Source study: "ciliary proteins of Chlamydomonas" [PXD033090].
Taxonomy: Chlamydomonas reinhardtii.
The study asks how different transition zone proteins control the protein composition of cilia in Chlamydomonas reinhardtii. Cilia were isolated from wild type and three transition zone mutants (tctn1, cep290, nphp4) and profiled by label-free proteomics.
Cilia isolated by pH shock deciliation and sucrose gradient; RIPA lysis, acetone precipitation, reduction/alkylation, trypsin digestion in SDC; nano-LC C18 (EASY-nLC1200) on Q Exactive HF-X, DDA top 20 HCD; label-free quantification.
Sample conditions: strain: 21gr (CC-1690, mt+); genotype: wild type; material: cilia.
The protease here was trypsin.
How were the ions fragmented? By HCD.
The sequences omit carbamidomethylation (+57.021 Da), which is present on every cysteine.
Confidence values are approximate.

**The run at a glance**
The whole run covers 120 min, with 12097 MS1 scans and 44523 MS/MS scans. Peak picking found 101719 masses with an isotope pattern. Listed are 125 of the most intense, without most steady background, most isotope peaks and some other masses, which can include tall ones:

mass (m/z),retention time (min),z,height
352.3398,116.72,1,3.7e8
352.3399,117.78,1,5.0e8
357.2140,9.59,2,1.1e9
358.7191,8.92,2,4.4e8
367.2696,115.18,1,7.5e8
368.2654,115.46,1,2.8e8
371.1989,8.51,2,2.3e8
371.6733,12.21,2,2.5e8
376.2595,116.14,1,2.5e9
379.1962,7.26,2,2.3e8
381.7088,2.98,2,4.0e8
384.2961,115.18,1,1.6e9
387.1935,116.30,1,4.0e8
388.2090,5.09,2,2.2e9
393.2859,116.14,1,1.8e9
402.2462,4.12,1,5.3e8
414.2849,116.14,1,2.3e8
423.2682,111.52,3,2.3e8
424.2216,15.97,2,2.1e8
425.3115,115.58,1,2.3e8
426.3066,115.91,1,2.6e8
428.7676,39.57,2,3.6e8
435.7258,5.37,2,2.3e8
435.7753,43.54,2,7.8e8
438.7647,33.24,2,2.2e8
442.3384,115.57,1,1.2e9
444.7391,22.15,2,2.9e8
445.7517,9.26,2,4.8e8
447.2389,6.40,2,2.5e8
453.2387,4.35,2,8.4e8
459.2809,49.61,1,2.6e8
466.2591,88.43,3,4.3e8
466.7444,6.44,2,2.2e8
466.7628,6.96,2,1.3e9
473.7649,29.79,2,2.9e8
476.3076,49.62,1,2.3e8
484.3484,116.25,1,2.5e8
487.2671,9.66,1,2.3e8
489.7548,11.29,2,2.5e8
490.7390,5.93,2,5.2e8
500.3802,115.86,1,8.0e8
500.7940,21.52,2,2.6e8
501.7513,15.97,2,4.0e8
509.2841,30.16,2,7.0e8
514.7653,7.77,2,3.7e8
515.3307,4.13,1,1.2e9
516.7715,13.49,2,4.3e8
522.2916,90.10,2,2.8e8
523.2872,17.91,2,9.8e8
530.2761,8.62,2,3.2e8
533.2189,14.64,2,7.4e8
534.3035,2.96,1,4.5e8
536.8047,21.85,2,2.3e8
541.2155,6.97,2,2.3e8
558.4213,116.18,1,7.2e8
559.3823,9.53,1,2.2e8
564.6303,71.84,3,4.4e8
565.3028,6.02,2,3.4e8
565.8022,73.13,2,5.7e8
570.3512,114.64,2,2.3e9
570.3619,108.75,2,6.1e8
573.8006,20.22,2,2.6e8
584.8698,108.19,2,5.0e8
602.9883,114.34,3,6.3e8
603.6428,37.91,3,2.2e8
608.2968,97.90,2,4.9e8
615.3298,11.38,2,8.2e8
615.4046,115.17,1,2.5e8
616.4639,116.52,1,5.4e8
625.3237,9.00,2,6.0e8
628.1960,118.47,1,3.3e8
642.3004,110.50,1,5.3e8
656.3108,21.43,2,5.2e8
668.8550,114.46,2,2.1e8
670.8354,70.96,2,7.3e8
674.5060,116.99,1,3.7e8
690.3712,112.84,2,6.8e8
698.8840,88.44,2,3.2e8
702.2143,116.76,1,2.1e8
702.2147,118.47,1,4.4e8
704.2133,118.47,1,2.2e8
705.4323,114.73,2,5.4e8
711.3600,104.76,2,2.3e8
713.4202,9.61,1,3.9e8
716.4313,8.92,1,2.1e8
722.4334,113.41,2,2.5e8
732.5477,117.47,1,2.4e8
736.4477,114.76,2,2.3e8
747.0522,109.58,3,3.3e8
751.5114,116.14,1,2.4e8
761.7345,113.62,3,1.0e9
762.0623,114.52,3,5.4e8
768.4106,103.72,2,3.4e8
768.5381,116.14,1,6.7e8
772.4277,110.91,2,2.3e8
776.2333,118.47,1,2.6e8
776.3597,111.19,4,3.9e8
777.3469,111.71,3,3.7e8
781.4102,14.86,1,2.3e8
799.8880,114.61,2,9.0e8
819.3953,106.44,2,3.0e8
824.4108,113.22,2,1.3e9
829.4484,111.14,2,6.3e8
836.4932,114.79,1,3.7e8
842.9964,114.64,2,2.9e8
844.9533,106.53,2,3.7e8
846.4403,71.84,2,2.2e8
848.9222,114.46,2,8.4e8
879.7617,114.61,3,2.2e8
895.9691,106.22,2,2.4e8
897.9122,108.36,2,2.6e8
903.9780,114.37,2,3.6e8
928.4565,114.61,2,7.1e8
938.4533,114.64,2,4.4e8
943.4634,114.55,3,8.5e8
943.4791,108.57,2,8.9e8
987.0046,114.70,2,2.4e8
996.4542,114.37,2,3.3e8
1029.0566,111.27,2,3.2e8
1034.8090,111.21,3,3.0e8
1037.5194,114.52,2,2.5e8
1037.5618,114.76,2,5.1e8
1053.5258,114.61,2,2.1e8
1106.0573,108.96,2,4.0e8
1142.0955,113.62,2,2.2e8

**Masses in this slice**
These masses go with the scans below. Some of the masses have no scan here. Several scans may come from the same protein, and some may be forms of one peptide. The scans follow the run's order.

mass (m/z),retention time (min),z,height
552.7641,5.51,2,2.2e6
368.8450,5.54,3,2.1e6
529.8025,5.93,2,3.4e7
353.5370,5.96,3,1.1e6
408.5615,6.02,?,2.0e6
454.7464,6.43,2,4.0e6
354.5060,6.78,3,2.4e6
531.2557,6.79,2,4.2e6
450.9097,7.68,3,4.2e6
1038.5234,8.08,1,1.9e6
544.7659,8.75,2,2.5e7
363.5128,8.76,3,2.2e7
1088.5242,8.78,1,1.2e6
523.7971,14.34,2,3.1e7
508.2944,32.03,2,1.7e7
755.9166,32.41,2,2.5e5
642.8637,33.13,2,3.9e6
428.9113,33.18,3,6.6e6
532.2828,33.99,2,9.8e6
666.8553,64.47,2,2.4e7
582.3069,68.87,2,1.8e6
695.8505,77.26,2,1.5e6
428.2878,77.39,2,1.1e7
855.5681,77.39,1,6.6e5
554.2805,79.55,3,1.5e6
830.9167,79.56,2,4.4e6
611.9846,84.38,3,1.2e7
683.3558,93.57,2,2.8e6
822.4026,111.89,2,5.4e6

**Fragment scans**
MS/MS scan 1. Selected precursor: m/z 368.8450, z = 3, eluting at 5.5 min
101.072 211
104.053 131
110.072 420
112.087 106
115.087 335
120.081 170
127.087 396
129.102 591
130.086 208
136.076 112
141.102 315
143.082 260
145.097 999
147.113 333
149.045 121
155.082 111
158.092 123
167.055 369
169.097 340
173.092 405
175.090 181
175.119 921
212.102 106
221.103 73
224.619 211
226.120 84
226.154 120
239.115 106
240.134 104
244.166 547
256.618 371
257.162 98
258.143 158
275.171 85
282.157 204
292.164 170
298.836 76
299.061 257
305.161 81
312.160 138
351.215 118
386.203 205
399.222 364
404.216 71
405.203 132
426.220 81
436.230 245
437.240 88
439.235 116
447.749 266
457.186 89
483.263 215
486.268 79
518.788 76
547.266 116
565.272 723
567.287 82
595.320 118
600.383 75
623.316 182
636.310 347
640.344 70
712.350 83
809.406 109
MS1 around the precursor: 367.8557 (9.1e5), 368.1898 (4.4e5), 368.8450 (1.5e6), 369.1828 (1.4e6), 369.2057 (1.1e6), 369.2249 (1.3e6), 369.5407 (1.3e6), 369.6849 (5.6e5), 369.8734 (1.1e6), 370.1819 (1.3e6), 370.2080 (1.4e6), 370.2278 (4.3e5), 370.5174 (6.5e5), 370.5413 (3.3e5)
Peak labels: {"145.10": "a2", "129.10": "y1-H2O", "110.07": "immonium H", "173.09": "b2", "147.11": "y1", "101.07": "immonium Q", "130.09": "y1-NH3", "386.20": "y3-H2O", "282.16": "a3", "258.14": "y2-NH3", "104.05": "immonium M", "155.08": "b2-H2O", "257.16": "y2-H2O", "457.19": "b4", "275.17": "y2", "404.22": "y3"}
Top candidate: ATHM[Oxidation]MLEQK
Confidence: 75%
Alternative assignments: ATHMM[Oxidation]LEQK [20%]
Protein: Cilia- and flagella-associated protein 45 (CFAP45, A8I9E8)

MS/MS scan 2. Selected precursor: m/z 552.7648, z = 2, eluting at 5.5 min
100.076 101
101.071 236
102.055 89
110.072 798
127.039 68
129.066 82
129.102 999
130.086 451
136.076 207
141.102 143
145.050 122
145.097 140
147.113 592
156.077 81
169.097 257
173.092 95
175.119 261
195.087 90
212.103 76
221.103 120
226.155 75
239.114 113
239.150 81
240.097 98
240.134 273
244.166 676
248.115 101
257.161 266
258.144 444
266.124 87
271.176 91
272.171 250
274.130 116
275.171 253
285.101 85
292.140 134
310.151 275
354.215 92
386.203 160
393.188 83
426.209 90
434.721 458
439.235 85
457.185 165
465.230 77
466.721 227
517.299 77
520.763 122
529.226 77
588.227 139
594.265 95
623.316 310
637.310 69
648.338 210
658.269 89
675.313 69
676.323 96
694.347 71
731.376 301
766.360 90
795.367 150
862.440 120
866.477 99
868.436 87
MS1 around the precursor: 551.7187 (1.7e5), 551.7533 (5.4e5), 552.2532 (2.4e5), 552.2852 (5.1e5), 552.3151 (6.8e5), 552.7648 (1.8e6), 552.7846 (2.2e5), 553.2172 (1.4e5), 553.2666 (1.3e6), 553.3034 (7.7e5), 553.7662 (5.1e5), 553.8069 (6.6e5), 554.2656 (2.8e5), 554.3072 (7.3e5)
Peak labels: {"129.10": "y1-H2O", "110.07": "immonium H", "147.11": "y1", "434.72": "y7-CH4SO^2", "130.09": "y1-NH3", "258.14": "y2-NH3", "731.38": "y6-CH4SO", "310.15": "b3", "257.16": "y2-H2O", "275.17": "y2", "101.07": "immonium Q", "466.72": "y7^2", "648.34": "y5", "457.19": "b4", "386.20": "y3-H2O", "795.37": "y6", "145.10": "a2", "588.23": "b5", "292.14": "b3-H2O", "520.76": "prec-CH4SO^2", "173.09": "b2", "766.36": "b7-CH4SO", "102.06": "immonium E", "868.44": "y7-CH4SO", "393.19": "b4-CH4SO", "529.23": "internal HM[Oxidation]ML", "517.30": "y4", "637.31": "b6-CH4SO"}
Top candidate: ATHM[Oxidation]MLEQK
Confidence: 99%
Alternative assignments: nothing close
Protein: Cilia- and flagella-associated protein 45 (CFAP45, A8I9E8)

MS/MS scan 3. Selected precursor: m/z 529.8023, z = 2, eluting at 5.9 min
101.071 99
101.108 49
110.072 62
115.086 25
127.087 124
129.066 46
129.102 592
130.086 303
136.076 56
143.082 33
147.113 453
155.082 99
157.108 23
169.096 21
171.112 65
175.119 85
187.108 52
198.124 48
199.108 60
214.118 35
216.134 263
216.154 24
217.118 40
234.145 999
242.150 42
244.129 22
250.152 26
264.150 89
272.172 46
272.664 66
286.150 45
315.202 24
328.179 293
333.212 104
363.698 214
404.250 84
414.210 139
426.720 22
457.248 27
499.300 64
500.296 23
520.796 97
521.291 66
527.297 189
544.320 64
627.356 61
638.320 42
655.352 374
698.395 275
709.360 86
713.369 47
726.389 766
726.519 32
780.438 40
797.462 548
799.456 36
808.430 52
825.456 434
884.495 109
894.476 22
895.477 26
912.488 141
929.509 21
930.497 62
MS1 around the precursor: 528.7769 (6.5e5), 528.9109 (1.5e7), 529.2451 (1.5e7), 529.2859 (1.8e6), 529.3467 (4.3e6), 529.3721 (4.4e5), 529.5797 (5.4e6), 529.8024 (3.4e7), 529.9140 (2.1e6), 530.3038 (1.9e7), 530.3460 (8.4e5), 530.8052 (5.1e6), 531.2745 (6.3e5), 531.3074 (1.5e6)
Peak labels: {"234.15": "y2", "726.39": "b6", "129.10": "y1-H2O", "797.46": "a7", "147.11": "y1", "825.46": "b7", "655.35": "b5", "130.09": "y1-NH3", "328.18": "b5^2", "698.40": "a6", "216.13": "y2-H2O", "363.70": "b6^2", "527.30": "b4", "912.49": "b8", "414.21": "b3", "884.50": "a8", "333.21": "y3", "101.07": "immonium Q", "520.80": "prec-H2O^2", "264.15": "b4^2", "709.36": "b6-NH3", "404.25": "y4", "521.29": "prec-NH3^2", "171.11": "internal AV", "499.30": "a4", "627.36": "a5", "187.11": "internal VS", "808.43": "b7-NH3", "101.11": "immonium K", "286.15": "b2", "638.32": "b5-NH3", "242.15": "internal QL", "217.12": "y2-NH3", "315.20": "y3-H2O", "894.48": "b8-H2O", "169.10": "internal VS-H2O"}
Top candidate: REQLQAVSK
Confidence: 99%
Alternative assignments: nothing close
Protein: Cilia- and flagella-associated protein 45 (CFAP45, A8I9E8)

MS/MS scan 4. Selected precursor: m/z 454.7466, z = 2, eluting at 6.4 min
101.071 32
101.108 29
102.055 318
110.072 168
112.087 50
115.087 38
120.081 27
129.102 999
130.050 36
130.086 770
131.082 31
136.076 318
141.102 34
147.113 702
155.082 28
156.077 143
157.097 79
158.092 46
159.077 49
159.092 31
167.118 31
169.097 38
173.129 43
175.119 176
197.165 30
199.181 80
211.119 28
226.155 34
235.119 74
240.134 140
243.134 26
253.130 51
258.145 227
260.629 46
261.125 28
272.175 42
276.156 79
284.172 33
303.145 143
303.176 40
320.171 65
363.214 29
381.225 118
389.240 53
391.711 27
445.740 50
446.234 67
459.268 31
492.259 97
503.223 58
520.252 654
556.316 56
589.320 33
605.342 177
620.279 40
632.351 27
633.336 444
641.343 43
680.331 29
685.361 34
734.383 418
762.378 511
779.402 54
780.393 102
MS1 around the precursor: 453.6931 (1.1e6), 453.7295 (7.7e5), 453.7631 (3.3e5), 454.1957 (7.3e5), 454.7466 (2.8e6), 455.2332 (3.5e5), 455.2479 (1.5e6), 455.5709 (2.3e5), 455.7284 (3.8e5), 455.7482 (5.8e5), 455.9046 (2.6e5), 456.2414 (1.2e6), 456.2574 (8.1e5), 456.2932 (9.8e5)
Peak labels: {"129.10": "y1-H2O", "130.09": "y1-NH3", "147.11": "y1", "520.25": "b4", "762.38": "b6", "633.34": "b5", "734.38": "a6", "136.08": "immonium Y", "102.06": "immonium E", "258.15": "y2-H2O", "605.34": "a5", "303.15": "b2-NH3", "492.26": "a4", "276.16": "y2", "446.23": "prec-NH3^2", "320.17": "b2", "503.22": "b4-NH3", "389.24": "y3", "112.09": "immonium R-NH3", "445.74": "prec-H2O^2", "260.63": "b4^2", "589.32": "y5", "363.21": "a3", "101.11": "immonium K", "243.13": "internal EL"}
Top candidate: YRAELEK
Confidence: 98%
Alternative assignments: nothing close
Protein: Cilia- and flagella-associated protein 45 (CFAP45, A8I9E8)

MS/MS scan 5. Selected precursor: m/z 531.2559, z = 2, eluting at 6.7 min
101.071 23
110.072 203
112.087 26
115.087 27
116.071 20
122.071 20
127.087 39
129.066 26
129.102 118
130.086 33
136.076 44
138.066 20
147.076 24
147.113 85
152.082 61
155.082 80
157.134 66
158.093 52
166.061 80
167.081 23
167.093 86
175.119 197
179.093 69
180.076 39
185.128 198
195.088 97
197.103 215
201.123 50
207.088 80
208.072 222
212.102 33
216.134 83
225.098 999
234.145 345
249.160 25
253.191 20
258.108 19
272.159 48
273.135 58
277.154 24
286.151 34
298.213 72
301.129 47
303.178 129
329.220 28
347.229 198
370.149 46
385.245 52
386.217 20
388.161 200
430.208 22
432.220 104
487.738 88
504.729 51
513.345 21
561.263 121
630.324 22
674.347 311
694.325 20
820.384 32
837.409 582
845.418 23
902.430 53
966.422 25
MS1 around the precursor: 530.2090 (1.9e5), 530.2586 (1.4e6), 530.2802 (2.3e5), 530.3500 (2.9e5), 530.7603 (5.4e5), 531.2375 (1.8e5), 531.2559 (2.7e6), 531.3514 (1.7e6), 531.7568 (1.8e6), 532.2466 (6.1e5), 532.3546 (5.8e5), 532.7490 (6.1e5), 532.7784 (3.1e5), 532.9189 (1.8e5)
Peak labels: {"225.10": "b2", "837.41": "y7", "674.35": "y6", "197.10": "a2", "110.07": "immonium H", "388.16": "b3", "175.12": "y1", "303.18": "y3", "561.26": "y5", "432.22": "y4", "487.74": "y8^2", "207.09": "b2-H2O", "273.14": "internal HY-CO", "158.09": "y1-NH3", "301.13": "internal HY", "370.15": "b3-H2O", "136.08": "immonium Y", "286.15": "y3-NH3", "820.38": "y7-NH3", "129.07": "internal GA", "112.09": "immonium R-NH3", "249.16": "internal YL-CO", "277.15": "internal YL", "101.07": "internal GA-CO", "258.11": "internal EGA"}
Top candidate: SHYLEEGAR
Confidence: 99%
Alternative assignments: nothing close
Protein: Cilia- and flagella-associated protein 45 (CFAP45, A8I9E8)

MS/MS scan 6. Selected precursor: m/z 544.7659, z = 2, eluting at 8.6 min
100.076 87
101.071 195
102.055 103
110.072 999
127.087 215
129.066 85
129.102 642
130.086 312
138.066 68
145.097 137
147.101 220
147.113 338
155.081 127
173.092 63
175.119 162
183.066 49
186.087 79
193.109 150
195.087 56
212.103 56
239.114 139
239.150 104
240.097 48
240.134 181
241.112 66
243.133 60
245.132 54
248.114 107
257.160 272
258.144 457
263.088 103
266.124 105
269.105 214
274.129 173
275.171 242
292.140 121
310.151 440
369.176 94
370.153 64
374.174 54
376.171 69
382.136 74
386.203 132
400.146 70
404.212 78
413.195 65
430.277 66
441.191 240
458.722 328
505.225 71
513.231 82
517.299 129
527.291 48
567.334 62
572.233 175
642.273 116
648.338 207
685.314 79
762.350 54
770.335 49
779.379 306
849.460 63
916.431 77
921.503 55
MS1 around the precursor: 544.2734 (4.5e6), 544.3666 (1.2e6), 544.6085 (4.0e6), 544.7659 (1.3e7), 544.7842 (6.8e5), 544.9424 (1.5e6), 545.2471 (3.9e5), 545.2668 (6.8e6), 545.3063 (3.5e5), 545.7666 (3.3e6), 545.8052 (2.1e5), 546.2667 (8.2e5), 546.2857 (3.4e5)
Against scan 2, this peptide measures about 16.00 Da lighter. Shared peaks include that scan's b2, b3, y1, y2, y4 and y5. Moved by the same mass, divided by the ion's charge: that scan's b4 to 441.19, b5 to 572.23, y6 to 779.38, y7^2 to 458.72.
Peak labels: {"110.07": "immonium H", "129.10": "y1-H2O", "258.14": "y2-NH3", "310.15": "b3", "147.11": "y1", "458.72": "y7^2", "130.09": "y1-NH3", "779.38": "y6", "257.16": "y2-H2O", "275.17": "y2", "441.19": "b4", "269.11": "internal HM", "648.34": "y5", "101.07": "immonium Q", "572.23": "b5", "239.11": "internal TH", "145.10": "a2", "386.20": "y3-H2O", "517.30": "y4", "155.08": "b2-H2O", "292.14": "b3-H2O", "263.09": "internal MM", "102.06": "immonium E", "513.23": "internal HMML", "685.31": "b6", "404.21": "y3", "916.43": "y7", "400.15": "internal HMM", "376.17": "internal MML", "241.11": "internal HM-CO", "413.20": "a4", "370.15": "internal THM", "173.09": "b2", "243.13": "internal LE", "245.13": "internal ML", "374.17": "internal MLE", "762.35": "y6-NH3"}
Top candidate: ATHMMLEQK
Confidence: 99%
Alternative assignments: nothing close
Protein: Cilia- and flagella-associated protein 45 (CFAP45, A8I9E8)

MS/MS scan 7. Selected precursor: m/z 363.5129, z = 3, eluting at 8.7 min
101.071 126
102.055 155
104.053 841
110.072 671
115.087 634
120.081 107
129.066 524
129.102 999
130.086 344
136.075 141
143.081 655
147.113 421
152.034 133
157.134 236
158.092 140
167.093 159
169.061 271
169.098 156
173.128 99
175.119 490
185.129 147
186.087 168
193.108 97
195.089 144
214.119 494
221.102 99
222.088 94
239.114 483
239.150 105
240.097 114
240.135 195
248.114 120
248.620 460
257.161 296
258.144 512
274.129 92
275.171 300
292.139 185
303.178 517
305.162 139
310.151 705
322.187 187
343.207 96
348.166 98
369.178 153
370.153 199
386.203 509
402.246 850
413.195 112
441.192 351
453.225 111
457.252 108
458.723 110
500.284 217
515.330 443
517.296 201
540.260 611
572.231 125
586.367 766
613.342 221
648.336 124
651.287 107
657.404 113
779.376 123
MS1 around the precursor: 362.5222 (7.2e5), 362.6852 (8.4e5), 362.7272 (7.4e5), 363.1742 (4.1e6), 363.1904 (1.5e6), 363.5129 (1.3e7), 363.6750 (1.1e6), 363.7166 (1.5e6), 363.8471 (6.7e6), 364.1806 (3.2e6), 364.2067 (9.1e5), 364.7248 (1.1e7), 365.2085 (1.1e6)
The same neutral mass as scan 6, at another charge and at about the same time. The peaks in common include scan 6's b4, b5, y1, y2, y4, y5, y6 and y7^2.
Peak labels: {"129.10": "y1-H2O", "104.05": "immonium M", "310.15": "b3", "110.07": "immonium H", "258.14": "y2-NH3", "386.20": "y3-H2O", "147.11": "y1", "441.19": "b4", "130.09": "y1-NH3", "275.17": "y2", "257.16": "y2-H2O", "517.30": "y4", "370.15": "internal THM", "292.14": "b3-H2O", "102.06": "immonium E", "101.07": "immonium Q", "572.23": "b5", "648.34": "y5", "779.38": "y6", "413.20": "a4", "458.72": "y7^2", "221.10": "b4^2"}
Top candidate: ATHMMLEQK
Confidence: 99%
Alternative assignments: nothing close
Protein: Cilia- and flagella-associated protein 45 (CFAP45, A8I9E8)

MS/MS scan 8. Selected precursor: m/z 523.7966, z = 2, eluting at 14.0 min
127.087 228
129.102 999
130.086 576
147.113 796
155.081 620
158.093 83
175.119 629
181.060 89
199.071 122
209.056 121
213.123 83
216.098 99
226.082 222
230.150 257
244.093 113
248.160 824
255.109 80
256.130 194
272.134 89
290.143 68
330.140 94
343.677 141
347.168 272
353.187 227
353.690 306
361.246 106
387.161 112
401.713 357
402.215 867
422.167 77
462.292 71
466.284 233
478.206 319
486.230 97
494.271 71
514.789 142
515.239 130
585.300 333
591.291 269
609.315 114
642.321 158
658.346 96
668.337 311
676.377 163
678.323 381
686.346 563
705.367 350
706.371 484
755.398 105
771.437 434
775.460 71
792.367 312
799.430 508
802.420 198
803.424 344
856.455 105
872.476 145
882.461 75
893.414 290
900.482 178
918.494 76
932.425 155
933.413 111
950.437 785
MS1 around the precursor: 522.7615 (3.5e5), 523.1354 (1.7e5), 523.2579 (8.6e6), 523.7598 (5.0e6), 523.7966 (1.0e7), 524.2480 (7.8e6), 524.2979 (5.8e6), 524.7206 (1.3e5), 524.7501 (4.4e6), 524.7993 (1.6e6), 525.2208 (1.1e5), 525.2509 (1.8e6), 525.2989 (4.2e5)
Peak labels: {"129.10": "y1-H2O", "248.16": "y2", "147.11": "y1", "130.09": "y1-NH3", "686.35": "b6", "799.43": "b7", "771.44": "a7", "585.30": "b5", "668.34": "b6-H2O", "230.15": "y2-H2O", "466.28": "y8^2", "900.48": "b8", "514.79": "prec-H2O^2", "343.68": "b6^2", "387.16": "b3", "361.25": "y3", "486.23": "b4", "272.13": "b2", "255.11": "b2-NH3", "882.46": "b8-H2O", "775.46": "y7", "462.29": "y4"}
Top candidate: DRDVVTLTK
Confidence: 99%
Alternative assignments: nothing close
Protein: Cilia- and flagella-associated protein 45 (CFAP45, A8I9E8)

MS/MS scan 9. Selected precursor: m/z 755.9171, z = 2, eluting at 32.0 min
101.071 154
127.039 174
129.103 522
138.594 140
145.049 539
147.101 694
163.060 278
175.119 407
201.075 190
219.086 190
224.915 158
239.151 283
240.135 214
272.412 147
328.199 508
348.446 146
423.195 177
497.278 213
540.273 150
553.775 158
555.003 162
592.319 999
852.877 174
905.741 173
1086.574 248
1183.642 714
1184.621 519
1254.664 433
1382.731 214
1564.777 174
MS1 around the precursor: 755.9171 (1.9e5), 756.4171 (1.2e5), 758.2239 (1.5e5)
Peak labels: {"592.32": "y10^2", "1183.64": "y10", "328.20": "b3", "1254.66": "y11", "175.12": "y1", "239.15": "b2-H2O", "1086.57": "y9", "240.14": "b2-NH3", "1382.73": "y12", "101.07": "immonium Q"}
Top candidate: KQAPPTETEILQR
Confidence: 90%
Alternative assignments: nothing close
Protein: Cilia- and flagella-associated protein 45 (CFAP45, A8I9E8)

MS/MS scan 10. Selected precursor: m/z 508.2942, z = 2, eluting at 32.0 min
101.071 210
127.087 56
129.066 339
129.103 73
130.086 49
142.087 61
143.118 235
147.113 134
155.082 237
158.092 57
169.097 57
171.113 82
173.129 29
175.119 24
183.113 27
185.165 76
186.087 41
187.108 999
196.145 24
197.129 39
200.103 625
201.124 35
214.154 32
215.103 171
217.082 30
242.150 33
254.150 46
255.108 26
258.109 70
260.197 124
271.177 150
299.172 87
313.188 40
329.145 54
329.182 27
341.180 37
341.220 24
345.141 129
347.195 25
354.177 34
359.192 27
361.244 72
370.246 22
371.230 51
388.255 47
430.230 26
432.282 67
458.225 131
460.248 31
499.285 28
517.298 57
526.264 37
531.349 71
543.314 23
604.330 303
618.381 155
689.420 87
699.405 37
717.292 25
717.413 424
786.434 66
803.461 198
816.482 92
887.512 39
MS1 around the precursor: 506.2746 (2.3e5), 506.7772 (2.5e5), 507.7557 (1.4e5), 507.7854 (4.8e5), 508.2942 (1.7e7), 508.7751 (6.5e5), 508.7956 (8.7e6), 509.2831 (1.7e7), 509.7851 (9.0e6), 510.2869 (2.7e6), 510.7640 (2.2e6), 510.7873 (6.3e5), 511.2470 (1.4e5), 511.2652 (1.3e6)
Peak labels: {"200.10": "b3", "717.41": "y6", "129.07": "b2", "604.33": "y5", "101.07": "a2", "271.18": "a4", "147.11": "y1", "458.23": "internal LSEQ", "345.14": "internal SEQ", "260.20": "y2", "816.48": "y7", "299.17": "b4", "129.10": "y1-H2O", "517.30": "y4", "371.23": "y3-NH3", "130.09": "y1-NH3", "388.26": "y3", "887.51": "y8", "699.41": "y6-H2O", "242.15": "internal AAV", "499.29": "b6", "370.25": "y3-H2O"}
Top candidate: GAAVLSEQIK
Confidence: 99%
Alternative assignments: nothing close
Protein: Cilia- and flagella-associated protein 45 (CFAP45, A8I9E8)
Likely interfering peptide: DVNASVATIK, 2+, precursor 509.28. Ions: b2 215.10, b3 329.15, y3 361.24, y4 432.28, y5 531.35, y6 618.38, y7 689.42, y8 803.46

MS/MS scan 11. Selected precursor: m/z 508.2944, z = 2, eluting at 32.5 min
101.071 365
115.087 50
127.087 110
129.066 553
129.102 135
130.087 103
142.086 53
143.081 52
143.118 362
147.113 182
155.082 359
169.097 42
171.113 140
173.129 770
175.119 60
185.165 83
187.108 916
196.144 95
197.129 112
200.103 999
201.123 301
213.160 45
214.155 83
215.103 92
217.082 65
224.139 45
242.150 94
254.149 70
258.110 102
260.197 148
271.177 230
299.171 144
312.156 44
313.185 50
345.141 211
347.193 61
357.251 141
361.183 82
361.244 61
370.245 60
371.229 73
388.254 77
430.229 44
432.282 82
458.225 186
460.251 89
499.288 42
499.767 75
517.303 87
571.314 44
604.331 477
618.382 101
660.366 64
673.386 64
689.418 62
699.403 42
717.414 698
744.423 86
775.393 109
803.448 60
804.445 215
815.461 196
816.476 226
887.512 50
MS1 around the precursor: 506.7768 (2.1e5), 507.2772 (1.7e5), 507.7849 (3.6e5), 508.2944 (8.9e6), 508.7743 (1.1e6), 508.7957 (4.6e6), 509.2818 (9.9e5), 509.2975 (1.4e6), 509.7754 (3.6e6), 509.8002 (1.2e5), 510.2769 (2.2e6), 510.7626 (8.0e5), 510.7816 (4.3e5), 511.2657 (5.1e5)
The same precursor as scan 10. Recurring here: scan 10's y1, y2, y3, y4, y5, y6, y7 and y8.
Peak labels: {"200.10": "b3", "717.41": "y6", "129.07": "b2", "604.33": "y5", "101.07": "a2", "271.18": "a4", "816.48": "y7", "345.14": "internal SEQ", "458.23": "internal LSEQ", "147.11": "y1", "260.20": "y2", "299.17": "b4", "129.10": "y1-H2O", "130.09": "y1-NH3", "242.15": "internal AAV", "517.30": "y4", "388.25": "y3", "371.23": "y3-NH3", "370.25": "y3-H2O", "887.51": "y8", "499.29": "b6", "699.40": "y6-H2O"}
Top candidate: GAAVLSEQIK
Confidence: 99%
Alternative assignments: nothing close
Protein: Cilia- and flagella-associated protein 45 (CFAP45, A8I9E8)

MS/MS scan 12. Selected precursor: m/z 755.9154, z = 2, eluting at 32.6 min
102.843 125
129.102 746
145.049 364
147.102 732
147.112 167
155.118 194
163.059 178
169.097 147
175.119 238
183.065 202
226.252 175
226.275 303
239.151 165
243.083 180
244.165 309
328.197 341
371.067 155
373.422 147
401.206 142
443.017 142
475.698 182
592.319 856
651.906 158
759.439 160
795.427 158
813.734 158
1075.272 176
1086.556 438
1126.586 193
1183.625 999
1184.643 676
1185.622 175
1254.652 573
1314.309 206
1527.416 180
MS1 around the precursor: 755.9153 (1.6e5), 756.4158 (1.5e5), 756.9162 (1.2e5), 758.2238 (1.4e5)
The same precursor as scan 9. Shared peaks include that scan's b3, y1, y10, y10^2 and y11.
Peak labels: {"1183.63": "y10", "592.32": "y10^2", "1254.65": "y11", "328.20": "b3", "175.12": "y1", "239.15": "b2-H2O", "759.44": "y6"}
Top candidate: KQAPPTETEILQR
Confidence: 80%
Alternative assignments: nothing close
Protein: Cilia- and flagella-associated protein 45 (CFAP45, A8I9E8), if the peptide is right

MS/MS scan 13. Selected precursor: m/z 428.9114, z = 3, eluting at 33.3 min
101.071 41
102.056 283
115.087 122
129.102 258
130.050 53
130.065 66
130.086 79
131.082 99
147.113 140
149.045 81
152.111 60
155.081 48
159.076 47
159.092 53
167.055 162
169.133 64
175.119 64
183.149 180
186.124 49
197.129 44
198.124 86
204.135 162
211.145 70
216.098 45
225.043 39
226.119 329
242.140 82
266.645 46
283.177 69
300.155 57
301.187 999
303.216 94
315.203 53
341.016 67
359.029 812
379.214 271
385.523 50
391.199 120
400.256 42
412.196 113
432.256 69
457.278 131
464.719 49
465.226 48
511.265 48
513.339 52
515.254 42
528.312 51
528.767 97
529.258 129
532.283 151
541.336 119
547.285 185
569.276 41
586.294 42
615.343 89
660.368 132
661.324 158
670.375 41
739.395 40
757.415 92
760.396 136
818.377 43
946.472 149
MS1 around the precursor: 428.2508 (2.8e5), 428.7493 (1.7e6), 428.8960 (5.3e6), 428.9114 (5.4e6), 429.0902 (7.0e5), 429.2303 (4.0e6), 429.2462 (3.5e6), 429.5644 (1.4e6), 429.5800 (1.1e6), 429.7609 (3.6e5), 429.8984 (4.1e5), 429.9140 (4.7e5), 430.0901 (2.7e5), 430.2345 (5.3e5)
Peak labels: {"301.19": "y3", "102.06": "immonium E", "129.10": "y1-H2O", "204.14": "y2", "147.11": "y1", "457.28": "y5", "541.34": "b5", "757.42": "b7", "615.34": "y7", "130.09": "y1-NH3", "283.18": "y3-H2O", "300.16": "internal LGE", "513.34": "a5", "528.31": "y6", "186.12": "y2-H2O", "216.10": "internal SAG", "400.26": "y4", "670.38": "b6", "739.40": "b7-H2O"}
Top candidate: KLGELESAGVPGK
Confidence: 99%
Alternative assignments: nothing close
Protein: Cilia- and flagella-associated protein 45 (CFAP45, A8I9E8)
Likely interfering peptide: LPQWVENDRK, 3+, precursor 428.90. Ions: b2 211.15, y2 303.22, y4 532.28, y5 661.32, y6 760.40, y7 946.47

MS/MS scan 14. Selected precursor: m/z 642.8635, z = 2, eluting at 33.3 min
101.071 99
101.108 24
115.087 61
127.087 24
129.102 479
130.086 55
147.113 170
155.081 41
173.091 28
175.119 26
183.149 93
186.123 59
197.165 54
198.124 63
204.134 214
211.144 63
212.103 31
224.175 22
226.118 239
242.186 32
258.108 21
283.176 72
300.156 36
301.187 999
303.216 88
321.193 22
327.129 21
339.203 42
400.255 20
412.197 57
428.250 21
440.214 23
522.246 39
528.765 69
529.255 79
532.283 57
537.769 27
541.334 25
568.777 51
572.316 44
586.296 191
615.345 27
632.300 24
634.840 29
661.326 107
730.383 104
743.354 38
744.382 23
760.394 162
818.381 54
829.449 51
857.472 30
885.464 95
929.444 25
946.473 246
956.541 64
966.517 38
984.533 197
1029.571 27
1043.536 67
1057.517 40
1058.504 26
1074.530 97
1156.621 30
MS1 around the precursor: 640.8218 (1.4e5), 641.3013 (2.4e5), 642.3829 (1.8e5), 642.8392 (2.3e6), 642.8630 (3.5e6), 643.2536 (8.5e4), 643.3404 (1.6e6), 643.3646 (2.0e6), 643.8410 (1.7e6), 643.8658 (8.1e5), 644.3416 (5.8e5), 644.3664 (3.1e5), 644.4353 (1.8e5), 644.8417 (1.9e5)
Same neutral mass as scan 13, at another charge and at about the same time. Shared peaks include that scan's b5, y1, y2, y3, y4 and y7.
Peak labels: {"301.19": "y3", "129.10": "y1-H2O", "204.13": "y2", "984.53": "b10", "147.11": "y1", "885.46": "b9", "283.18": "y3-H2O", "1043.54": "y11", "956.54": "a10", "186.12": "y2-H2O", "130.09": "y1-NH3", "966.52": "b10-H2O", "300.16": "internal LGE", "242.19": "b2", "857.47": "y9", "1156.62": "y12", "615.35": "y7", "541.33": "b5", "101.11": "a1", "744.38": "y8", "224.18": "b2-H2O", "428.25": "b4", "400.26": "y4"}
Top candidate: KLGELESAGVPGK
Confidence: 99%
Alternative assignments: nothing close
Protein: Cilia- and flagella-associated protein 45 (CFAP45, A8I9E8)
Likely interfering peptide: LPQWVENDRK, 2+, precursor 642.84. Ions: b2 211.14, y2 303.22, b3 339.20, y4 532.28, y5 661.33, y6 760.39, y7 946.47, y8 1074.53

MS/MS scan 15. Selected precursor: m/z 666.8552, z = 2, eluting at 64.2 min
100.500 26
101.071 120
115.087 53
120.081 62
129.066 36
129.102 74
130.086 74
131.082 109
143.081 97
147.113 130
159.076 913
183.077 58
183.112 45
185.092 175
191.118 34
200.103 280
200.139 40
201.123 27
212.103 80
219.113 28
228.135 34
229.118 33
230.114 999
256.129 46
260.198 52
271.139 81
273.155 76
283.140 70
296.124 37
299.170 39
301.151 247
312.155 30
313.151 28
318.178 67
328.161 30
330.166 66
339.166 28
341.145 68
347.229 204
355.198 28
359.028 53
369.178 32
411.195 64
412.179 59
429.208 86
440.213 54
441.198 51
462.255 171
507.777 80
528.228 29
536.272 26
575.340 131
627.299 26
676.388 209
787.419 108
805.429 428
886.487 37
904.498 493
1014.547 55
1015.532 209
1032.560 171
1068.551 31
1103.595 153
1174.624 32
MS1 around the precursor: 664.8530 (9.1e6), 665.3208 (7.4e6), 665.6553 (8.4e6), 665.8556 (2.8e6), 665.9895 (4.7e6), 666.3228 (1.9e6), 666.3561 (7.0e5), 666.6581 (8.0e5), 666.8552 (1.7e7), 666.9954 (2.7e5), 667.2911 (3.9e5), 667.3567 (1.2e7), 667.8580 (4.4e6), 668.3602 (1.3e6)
Peak labels: {"230.11": "b3", "159.08": "b2", "904.50": "y8", "805.43": "y7", "200.10": "internal AQ", "301.15": "b4", "676.39": "y6", "1015.53": "y9-NH3", "347.23": "y3", "462.26": "y4", "1032.56": "y9", "1103.60": "y10", "575.34": "y5", "147.11": "y1", "101.07": "immonium Q", "131.08": "a2", "787.42": "y7-H2O", "143.08": "internal AA", "429.21": "b5", "271.14": "internal AAQ", "507.78": "y9-H2O^2", "212.10": "b3-H2O", "273.16": "a4", "129.10": "y1-H2O", "130.09": "y1-NH3", "283.14": "b4-H2O", "330.17": "internal VET", "411.20": "b5-H2O", "412.18": "b5-NH3", "1014.55": "y9-H2O", "115.09": "internal AA-CO", "260.20": "y2", "183.11": "internal SL-H2O", "200.14": "internal QV-CO", "299.17": "internal AQV", "886.49": "y8-H2O", "129.07": "internal GA", "228.14": "internal QV", "229.12": "internal VE", "1174.62": "y11", "312.16": "internal VET-H2O", "328.16": "internal GAAQ", "201.12": "internal SL"}
Top candidate: TGAAQVETLDSLK
Confidence: 99%
Alternative assignments: nothing close
Protein: Cilia- and flagella-associated protein 45 (CFAP45, A8I9E8)

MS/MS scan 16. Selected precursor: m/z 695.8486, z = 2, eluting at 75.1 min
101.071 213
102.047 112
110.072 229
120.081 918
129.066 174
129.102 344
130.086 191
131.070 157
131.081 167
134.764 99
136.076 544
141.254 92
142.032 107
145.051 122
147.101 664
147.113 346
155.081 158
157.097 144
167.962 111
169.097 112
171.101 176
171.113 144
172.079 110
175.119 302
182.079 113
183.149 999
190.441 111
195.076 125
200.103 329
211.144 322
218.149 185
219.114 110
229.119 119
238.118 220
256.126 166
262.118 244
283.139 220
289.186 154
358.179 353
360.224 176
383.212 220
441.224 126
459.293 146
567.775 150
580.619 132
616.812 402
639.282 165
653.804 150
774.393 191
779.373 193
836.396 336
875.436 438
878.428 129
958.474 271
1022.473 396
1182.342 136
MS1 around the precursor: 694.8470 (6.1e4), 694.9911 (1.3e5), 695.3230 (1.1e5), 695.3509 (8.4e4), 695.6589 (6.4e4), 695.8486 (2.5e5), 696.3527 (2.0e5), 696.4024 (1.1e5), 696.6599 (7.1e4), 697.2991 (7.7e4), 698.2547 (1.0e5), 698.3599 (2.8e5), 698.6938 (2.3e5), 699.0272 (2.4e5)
Peak labels: {"875.44": "y9", "616.81": "y12^2", "1022.47": "y10", "358.18": "internal PIM[Oxidation]", "147.11": "y1", "129.10": "y1-H2O", "958.47": "y10-CH4SO", "238.12": "b3-H2O", "774.39": "y8", "130.09": "y1-NH3", "218.15": "y2", "360.22": "y4", "131.08": "a2", "256.13": "b3", "289.19": "y3", "459.29": "y5"}
Top candidate: ASPIM[Oxidation]TAEDVAAAK
Confidence: 99%
Alternative assignments: nothing close
Protein: Cilia- and flagella-associated protein 45 (CFAP45, A8I9E8)

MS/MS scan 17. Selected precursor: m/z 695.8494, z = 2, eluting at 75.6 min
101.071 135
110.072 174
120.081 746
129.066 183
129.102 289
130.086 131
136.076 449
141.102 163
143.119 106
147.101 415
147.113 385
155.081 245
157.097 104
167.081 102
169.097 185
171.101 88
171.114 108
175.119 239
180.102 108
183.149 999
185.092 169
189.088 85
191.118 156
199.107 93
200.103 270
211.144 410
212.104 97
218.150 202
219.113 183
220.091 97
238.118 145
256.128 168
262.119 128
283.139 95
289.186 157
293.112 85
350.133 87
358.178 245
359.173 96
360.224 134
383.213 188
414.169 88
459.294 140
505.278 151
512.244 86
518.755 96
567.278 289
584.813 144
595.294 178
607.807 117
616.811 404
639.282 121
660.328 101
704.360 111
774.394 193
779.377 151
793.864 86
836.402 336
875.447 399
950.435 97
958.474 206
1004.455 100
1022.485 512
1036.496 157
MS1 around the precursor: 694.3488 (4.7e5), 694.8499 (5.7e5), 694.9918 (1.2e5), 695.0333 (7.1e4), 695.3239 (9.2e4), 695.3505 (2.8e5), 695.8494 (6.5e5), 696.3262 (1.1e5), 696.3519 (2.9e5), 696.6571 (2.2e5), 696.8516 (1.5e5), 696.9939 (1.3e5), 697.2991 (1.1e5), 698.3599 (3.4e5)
Same precursor as scan 16. The peaks in common include that scan's y2, y3, y4, y5, y8, y9, y10 and y12^2.
Peak labels: {"1022.49": "y10", "616.81": "y12^2", "875.45": "y9", "147.11": "y1", "129.10": "y1-H2O", "358.18": "internal PIM[Oxidation]", "218.15": "y2", "774.39": "y8", "256.13": "b3", "289.19": "y3", "238.12": "b3-H2O", "584.81": "y12-CH4SO^2", "459.29": "y5", "360.22": "y4", "130.09": "y1-NH3", "607.81": "y12-H2O^2", "660.33": "y13^2"}
Top candidate: ASPIM[Oxidation]TAEDVAAAK
Confidence: 99%
Alternative assignments: nothing close
Protein: Cilia- and flagella-associated protein 45 (CFAP45, A8I9E8)

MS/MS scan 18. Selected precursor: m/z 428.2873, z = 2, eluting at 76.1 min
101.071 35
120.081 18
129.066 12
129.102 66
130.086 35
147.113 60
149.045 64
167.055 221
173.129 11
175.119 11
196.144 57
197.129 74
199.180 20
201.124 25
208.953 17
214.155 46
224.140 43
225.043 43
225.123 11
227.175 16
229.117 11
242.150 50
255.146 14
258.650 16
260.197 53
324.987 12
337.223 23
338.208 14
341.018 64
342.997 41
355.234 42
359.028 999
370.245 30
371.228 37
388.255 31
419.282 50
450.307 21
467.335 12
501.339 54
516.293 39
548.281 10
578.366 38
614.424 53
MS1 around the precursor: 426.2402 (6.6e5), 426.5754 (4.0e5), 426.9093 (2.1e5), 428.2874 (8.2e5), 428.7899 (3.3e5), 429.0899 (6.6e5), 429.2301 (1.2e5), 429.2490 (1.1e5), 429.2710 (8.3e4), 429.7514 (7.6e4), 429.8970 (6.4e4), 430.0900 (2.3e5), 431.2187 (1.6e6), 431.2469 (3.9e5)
Peak labels: {"129.10": "y1-H2O", "147.11": "y1", "501.34": "y4", "614.42": "y5", "260.20": "y2", "242.15": "b2", "419.28": "prec-H2O^2", "214.16": "a2", "224.14": "b2-H2O", "355.23": "b3", "578.37": "b5-H2O", "371.23": "y3-NH3", "101.07": "a1", "130.09": "y1-NH3", "388.26": "y3", "370.25": "y3-H2O", "337.22": "b3-H2O", "450.31": "b4-H2O", "338.21": "b3-NH3", "225.12": "b2-NH3"}
Top candidate: QLLLQIK
Confidence: 99%
Alternative assignments: nothing close
Protein: Cilia- and flagella-associated protein 45 (CFAP45, A8I9E8)

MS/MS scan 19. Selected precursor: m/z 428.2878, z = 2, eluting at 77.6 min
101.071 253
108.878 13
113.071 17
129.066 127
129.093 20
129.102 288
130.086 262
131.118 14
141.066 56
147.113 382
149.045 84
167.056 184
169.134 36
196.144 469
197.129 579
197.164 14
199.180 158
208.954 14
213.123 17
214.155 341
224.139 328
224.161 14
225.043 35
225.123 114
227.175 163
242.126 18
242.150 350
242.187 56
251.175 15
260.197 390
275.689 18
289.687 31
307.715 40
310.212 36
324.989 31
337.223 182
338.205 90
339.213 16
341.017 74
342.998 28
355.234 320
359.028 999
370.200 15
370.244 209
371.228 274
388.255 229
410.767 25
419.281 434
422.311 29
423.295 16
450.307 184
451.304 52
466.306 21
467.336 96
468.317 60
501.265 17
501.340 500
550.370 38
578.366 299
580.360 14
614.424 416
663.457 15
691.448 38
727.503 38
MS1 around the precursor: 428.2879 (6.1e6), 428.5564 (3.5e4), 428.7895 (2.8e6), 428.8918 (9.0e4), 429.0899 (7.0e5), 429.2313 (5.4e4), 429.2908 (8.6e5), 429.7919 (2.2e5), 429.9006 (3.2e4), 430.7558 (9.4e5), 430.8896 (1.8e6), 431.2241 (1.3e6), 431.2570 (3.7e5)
The same precursor as scan 18, but 2 min later. Recurring here: scan 18's b2, b3, y1, y2, y3, y4 and y5.
Peak labels: {"501.34": "y4", "419.28": "prec-H2O^2", "614.42": "y5", "260.20": "y2", "147.11": "y1", "242.15": "b2", "214.16": "a2", "224.14": "b2-H2O", "355.23": "b3", "578.37": "b5-H2O", "129.10": "y1-H2O", "371.23": "y3-NH3", "130.09": "y1-NH3", "101.07": "a1", "388.26": "y3", "370.24": "y3-H2O", "450.31": "b4-H2O", "337.22": "b3-H2O", "227.18": "internal LL", "199.18": "internal LL-CO", "225.12": "b2-NH3", "338.21": "b3-NH3", "468.32": "b4", "242.19": "y2-H2O", "307.72": "y5^2", "691.45": "b6-H2O", "727.50": "y6", "251.18": "y4^2"}
Top candidate: QLLLQIK
Confidence: 99%
Alternative assignments: nothing close
Protein: Cilia- and flagella-associated protein 45 (CFAP45, A8I9E8)

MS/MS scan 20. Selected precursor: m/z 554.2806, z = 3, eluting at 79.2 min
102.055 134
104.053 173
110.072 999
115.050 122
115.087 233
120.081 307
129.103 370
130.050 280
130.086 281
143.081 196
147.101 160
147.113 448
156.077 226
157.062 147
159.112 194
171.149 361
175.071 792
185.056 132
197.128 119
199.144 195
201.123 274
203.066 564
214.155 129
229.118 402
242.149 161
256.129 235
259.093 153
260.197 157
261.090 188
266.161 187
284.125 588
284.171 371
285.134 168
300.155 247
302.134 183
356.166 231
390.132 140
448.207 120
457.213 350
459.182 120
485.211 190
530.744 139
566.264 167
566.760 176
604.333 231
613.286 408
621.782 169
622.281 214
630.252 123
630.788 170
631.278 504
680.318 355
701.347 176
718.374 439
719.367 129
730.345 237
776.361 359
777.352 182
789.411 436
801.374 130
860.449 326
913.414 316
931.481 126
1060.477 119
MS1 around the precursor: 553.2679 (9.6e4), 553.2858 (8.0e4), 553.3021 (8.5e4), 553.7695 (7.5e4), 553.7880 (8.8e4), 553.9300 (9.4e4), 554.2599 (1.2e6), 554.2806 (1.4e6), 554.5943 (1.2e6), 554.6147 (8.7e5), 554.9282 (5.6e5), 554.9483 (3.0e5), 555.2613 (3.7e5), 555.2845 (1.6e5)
Peak labels: {"631.28": "b5", "147.11": "y1", "718.37": "y6", "789.41": "y7", "129.10": "y1-H2O", "860.45": "y8", "130.09": "y1-NH3", "300.16": "internal EVA", "730.35": "b6", "356.17": "b3-NH3", "604.33": "y5", "485.21": "b4-NH3", "701.35": "y6-NH3", "104.05": "immonium M", "242.15": "b2", "260.20": "y2", "390.13": "internal MEE", "102.06": "immonium E", "214.16": "a2", "931.48": "y9", "459.18": "internal NSEQ"}
Top candidate: QLMEEVAAANSEQIK
Confidence: 99%
Alternative assignments: nothing close
Protein: Cilia- and flagella-associated protein 45 (CFAP45, A8I9E8)

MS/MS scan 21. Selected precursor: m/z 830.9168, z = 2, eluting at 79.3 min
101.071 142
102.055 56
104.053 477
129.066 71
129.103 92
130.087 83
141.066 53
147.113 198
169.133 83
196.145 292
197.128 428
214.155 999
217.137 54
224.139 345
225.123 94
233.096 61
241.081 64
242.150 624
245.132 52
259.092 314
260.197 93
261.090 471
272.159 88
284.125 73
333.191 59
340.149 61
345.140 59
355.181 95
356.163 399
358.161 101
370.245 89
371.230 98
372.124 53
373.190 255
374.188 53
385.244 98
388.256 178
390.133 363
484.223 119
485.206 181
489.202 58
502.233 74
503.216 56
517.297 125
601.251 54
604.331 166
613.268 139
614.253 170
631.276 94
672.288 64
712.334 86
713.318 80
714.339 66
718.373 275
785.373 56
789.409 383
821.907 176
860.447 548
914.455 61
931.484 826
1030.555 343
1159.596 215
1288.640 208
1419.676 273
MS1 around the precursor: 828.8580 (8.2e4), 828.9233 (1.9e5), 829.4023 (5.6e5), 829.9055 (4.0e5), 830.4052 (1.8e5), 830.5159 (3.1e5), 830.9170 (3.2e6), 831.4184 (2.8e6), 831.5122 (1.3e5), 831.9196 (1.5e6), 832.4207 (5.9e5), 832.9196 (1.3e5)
The same neutral mass as scan 20, at another charge and at about the same time. Shared peaks include that scan's b5, y1, y2, y5, y6, y7, y8 and y9.
Peak labels: {"214.16": "a2", "931.48": "y9", "242.15": "b2", "860.45": "y8", "104.05": "immonium M", "261.09": "internal ME", "356.16": "b3-NH3", "789.41": "y7", "390.13": "internal MEE", "224.14": "b2-H2O", "1030.56": "y10", "259.09": "internal EE", "718.37": "y6", "1419.68": "y13", "373.19": "b3", "1159.60": "y11", "1288.64": "y12", "147.11": "y1", "485.21": "b4-NH3", "388.26": "y3", "821.91": "prec-H2O^2", "614.25": "b5-NH3", "604.33": "y5", "101.07": "a1", "613.27": "b5-H2O", "517.30": "y4", "484.22": "b4-H2O", "358.16": "internal EEV", "371.23": "y3-NH3", "355.18": "b3-H2O", "225.12": "b2-NH3", "631.28": "b5", "260.20": "y2", "129.10": "y1-H2O", "370.25": "y3-H2O", "712.33": "b6-H2O", "130.09": "y1-NH3", "713.32": "b6-NH3", "502.23": "b4", "241.08": "internal EE-H2O", "914.46": "y9-NH3", "340.15": "internal EEV-H2O", "233.10": "internal ME-CO", "345.14": "internal SEQ", "489.20": "internal MEEV", "102.06": "immonium E", "503.22": "internal LMEE", "217.14": "internal LM-CO", "372.12": "internal MEE-H2O", "245.13": "internal LM"}
Top candidate: QLMEEVAAANSEQIK
Confidence: 99%
Alternative assignments: nothing close
Protein: Cilia- and flagella-associated protein 45 (CFAP45, A8I9E8)

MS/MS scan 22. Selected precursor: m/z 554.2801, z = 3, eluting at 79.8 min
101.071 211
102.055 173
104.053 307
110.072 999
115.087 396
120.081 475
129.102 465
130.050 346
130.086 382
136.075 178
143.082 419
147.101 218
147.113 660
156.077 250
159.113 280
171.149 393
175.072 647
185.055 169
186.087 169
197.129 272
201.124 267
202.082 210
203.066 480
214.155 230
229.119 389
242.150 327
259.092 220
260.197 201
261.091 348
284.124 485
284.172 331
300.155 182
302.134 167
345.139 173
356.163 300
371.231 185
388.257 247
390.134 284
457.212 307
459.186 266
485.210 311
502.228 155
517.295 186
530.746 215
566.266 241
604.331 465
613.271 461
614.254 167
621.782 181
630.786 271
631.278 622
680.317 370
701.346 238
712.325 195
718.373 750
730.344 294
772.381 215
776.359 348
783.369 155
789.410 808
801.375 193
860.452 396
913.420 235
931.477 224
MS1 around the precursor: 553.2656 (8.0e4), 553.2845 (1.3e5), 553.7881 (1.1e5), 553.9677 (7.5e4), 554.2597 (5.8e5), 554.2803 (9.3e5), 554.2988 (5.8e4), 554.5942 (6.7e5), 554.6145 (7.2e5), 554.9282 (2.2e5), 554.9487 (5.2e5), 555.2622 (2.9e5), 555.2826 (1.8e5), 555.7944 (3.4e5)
Same neutral mass as scan 21, at another charge and at about the same time. The peaks in common include that scan's y2, y3, y4, y5, y6, y7, y8 and y9.
Peak labels: {"789.41": "y7", "718.37": "y6", "147.11": "y1", "631.28": "b5", "129.10": "y1-H2O", "604.33": "y5", "613.27": "b5-H2O", "143.08": "internal AA", "860.45": "y8", "115.09": "internal AA-CO", "229.12": "internal EV", "130.09": "y1-NH3", "261.09": "internal ME", "242.15": "b2", "485.21": "b4-NH3", "104.05": "immonium M", "356.16": "b3-NH3", "730.34": "b6", "390.13": "internal MEE", "201.12": "internal EV-CO", "459.19": "internal NSEQ", "388.26": "y3", "701.35": "y6-NH3", "214.16": "a2", "931.48": "y9", "259.09": "internal EE", "772.38": "y7-NH3", "101.07": "a1", "202.08": "internal NS", "260.20": "y2", "712.33": "b6-H2O", "801.38": "b7", "517.30": "y4", "371.23": "y3-NH3", "300.16": "internal EVA", "345.14": "internal SEQ", "102.06": "immonium E", "186.09": "internal AN", "614.25": "b5-NH3", "502.23": "b4", "783.37": "b7-H2O"}
Top candidate: QLMEEVAAANSEQIK
Confidence: 99%
Alternative assignments: nothing close
Protein: Cilia- and flagella-associated protein 45 (CFAP45, A8I9E8)

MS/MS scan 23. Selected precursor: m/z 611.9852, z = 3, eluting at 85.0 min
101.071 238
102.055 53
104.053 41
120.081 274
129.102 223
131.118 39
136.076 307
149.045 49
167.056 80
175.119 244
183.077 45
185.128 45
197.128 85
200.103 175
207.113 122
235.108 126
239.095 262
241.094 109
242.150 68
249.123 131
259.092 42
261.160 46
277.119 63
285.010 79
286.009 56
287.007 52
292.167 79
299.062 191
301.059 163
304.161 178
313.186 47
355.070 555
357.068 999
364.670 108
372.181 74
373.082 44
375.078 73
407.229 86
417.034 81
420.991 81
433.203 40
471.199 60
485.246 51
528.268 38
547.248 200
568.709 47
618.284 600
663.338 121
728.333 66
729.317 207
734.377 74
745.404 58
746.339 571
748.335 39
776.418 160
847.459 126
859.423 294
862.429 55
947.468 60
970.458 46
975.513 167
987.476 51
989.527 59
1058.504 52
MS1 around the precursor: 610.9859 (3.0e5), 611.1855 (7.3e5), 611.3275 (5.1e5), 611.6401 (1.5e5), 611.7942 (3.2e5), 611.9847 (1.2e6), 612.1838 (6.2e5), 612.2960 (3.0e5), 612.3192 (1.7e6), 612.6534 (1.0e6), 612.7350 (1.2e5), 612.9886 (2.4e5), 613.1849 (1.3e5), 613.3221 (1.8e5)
Peak labels: {"618.28": "y5", "746.34": "y6", "136.08": "immonium Y", "859.42": "y7", "175.12": "y1", "101.07": "immonium Q", "729.32": "y6-NH3", "547.25": "y4", "304.16": "y2", "200.10": "internal AQ", "975.51": "b8", "776.42": "b6", "847.46": "b7", "663.34": "b5", "364.67": "y6-H2O^2", "292.17": "b2", "242.15": "internal QI", "728.33": "y6-H2O", "102.06": "immonium E", "1058.50": "y9", "485.25": "y8-H2O^2", "987.48": "y8", "313.19": "internal LAQ", "970.46": "y8-NH3", "185.13": "internal LA", "259.09": "internal EE", "433.20": "y3"}
Top candidate: YKEELLAQIQANEER
Confidence: 99%
Alternative assignments: nothing close
Protein: Cilia- and flagella-associated protein 45 (CFAP45, A8I9E8)

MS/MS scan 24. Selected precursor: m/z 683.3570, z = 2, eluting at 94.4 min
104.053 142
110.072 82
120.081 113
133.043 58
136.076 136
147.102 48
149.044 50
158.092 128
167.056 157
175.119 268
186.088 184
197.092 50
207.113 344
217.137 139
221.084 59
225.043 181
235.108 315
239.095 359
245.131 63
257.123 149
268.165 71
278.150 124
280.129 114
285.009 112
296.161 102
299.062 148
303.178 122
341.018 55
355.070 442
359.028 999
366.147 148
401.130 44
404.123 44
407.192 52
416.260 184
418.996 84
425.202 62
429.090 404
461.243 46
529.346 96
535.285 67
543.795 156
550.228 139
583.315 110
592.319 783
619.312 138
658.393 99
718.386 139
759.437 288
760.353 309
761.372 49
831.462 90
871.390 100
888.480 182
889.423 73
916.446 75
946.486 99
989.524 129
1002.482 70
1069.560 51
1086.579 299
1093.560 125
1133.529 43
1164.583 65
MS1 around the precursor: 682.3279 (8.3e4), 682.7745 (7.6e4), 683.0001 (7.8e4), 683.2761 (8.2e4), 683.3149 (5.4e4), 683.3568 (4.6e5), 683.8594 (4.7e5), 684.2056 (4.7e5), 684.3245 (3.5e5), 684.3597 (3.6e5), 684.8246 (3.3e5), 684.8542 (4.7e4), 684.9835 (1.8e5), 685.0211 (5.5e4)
Relative to scan 9, this peptide measures about 145.12 Da lighter. The peaks in common include that scan's y1, y9 and y10^2.
Peak labels: {"592.32": "y10^2", "1086.58": "y9", "759.44": "y6", "175.12": "y1", "416.26": "y3", "888.48": "y7", "543.80": "y9^2", "989.52": "y8", "158.09": "y1-NH3", "278.15": "internal PPT-H2O", "303.18": "y2", "280.13": "b3", "583.32": "y10-H2O^2", "296.16": "internal PPT", "658.39": "y5", "529.35": "y4", "535.29": "y9-NH3^2", "425.20": "internal PPTE", "1069.56": "y9-NH3"}
Top candidate: [Gln->pyro-Glu]-QAPPTETEILQR
Confidence: 99%
Alternative assignments: nothing close
Protein: Cilia- and flagella-associated protein 45 (CFAP45, A8I9E8)

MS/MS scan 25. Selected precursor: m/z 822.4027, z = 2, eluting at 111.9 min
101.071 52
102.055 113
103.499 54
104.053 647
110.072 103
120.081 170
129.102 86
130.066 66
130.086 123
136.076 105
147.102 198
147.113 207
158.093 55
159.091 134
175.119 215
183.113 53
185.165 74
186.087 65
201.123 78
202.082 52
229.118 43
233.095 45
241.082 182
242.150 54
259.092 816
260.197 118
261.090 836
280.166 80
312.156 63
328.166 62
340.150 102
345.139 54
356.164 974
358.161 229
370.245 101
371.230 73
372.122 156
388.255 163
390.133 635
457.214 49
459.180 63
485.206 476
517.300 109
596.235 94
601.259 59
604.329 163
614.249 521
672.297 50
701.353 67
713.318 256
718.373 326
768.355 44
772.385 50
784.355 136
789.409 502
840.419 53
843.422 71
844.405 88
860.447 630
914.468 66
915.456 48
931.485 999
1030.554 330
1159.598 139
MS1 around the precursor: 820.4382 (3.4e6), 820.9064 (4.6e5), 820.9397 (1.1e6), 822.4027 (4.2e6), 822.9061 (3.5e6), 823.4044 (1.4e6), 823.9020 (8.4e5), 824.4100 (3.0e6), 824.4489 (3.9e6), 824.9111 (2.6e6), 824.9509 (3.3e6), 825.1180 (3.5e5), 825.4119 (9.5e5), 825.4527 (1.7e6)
Compared with scan 22, this peptide measures about 17.03 Da lighter. The peaks in common include scan 22's y2, y3, y4, y5, y6, y7, y8 and y9. Shifted by that mass: scan 22's b4 to 485.21, b5 to 614.25, b6 to 713.32, b7 to 784.36.
Peak labels: {"931.49": "y9", "356.16": "b3", "261.09": "internal ME", "259.09": "internal EE", "104.05": "immonium M", "390.13": "internal MEE", "860.45": "y8", "614.25": "b5", "789.41": "y7", "485.21": "b4", "1030.55": "y10", "718.37": "y6", "713.32": "b6", "358.16": "internal EEV", "147.11": "y1", "241.08": "internal EE-H2O", "388.26": "y3", "604.33": "y5", "372.12": "internal MEE-H2O", "1159.60": "y11", "784.36": "b7", "130.09": "y1-NH3", "260.20": "y2", "102.06": "immonium E", "517.30": "y4", "340.15": "internal EEV-H2O", "370.25": "y3-H2O", "596.24": "b5-H2O", "129.10": "y1-H2O", "201.12": "internal EV-CO", "371.23": "y3-NH3", "843.42": "y8-NH3", "701.35": "y6-NH3", "186.09": "internal AN", "459.18": "internal NSEQ", "328.17": "a3", "158.09": "internal AN-CO", "242.15": "internal QI", "345.14": "internal SEQ", "101.07": "immonium Q", "202.08": "internal NS", "772.39": "y7-NH3", "457.21": "a4", "233.10": "internal ME-CO", "229.12": "internal EV"}
Top candidate: [Gln->pyro-Glu]-QLMEEVAAANSEQIK
Confidence: 99%
Alternative assignments: nothing close
Protein: Cilia- and flagella-associated protein 45 (CFAP45, A8I9E8)

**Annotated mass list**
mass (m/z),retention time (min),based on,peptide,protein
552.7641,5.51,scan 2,ATHM[Oxidation]MLEQK,CFAP45
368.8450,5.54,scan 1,ATHM[Oxidation]MLEQK (site uncertain),CFAP45
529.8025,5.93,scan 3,REQLQAVSK,CFAP45
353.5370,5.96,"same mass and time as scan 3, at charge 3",REQLQAVSK,CFAP45
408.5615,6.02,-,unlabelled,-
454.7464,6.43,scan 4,YRAELEK,CFAP45
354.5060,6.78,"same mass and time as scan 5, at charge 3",SHYLEEGAR,CFAP45
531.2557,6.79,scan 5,SHYLEEGAR,CFAP45
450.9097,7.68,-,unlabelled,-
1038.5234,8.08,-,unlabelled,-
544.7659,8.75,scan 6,ATHMMLEQK,CFAP45
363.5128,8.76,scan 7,ATHMMLEQK,CFAP45
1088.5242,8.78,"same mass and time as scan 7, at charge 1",ATHMMLEQK,CFAP45
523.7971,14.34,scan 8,DRDVVTLTK,CFAP45
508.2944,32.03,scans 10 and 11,GAAVLSEQIK,CFAP45
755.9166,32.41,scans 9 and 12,KQAPPTETEILQR,CFAP45
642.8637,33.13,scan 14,KLGELESAGVPGK,CFAP45
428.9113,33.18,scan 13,KLGELESAGVPGK,CFAP45
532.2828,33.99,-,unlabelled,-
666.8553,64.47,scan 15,TGAAQVETLDSLK,CFAP45
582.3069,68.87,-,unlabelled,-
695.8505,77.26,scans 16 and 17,ASPIM[Oxidation]TAEDVAAAK,CFAP45
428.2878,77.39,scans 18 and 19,QLLLQIK,CFAP45
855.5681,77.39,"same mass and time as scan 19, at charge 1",QLLLQIK,CFAP45
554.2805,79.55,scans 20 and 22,QLMEEVAAANSEQIK,CFAP45
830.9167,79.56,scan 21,QLMEEVAAANSEQIK,CFAP45
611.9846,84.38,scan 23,YKEELLAQIQANEER,CFAP45
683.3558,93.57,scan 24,[Gln->pyro-Glu]-QAPPTETEILQR,CFAP45
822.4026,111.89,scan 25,[Gln->pyro-Glu]-QLMEEVAAANSEQIK,CFAP45

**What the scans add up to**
- Scans 1, 2, 3, 4, 5, 6, 7, 8, 9, 10, 11, 13, 14, 15, 16, 17, 18, 19, 20, 21, 22, 23, 24 and 25: 14 peptides of Cilia- and flagella-associated protein 45 (CFAP45, A8I9E8). These scans cover residues 30-42, 54-62, 71-84, 91-99, 114-126, 136-144, 213-222, 266-280, 430-444, 450-458, 468-474 and 477-496 of its 501 residues. Scan 12 may belong here too.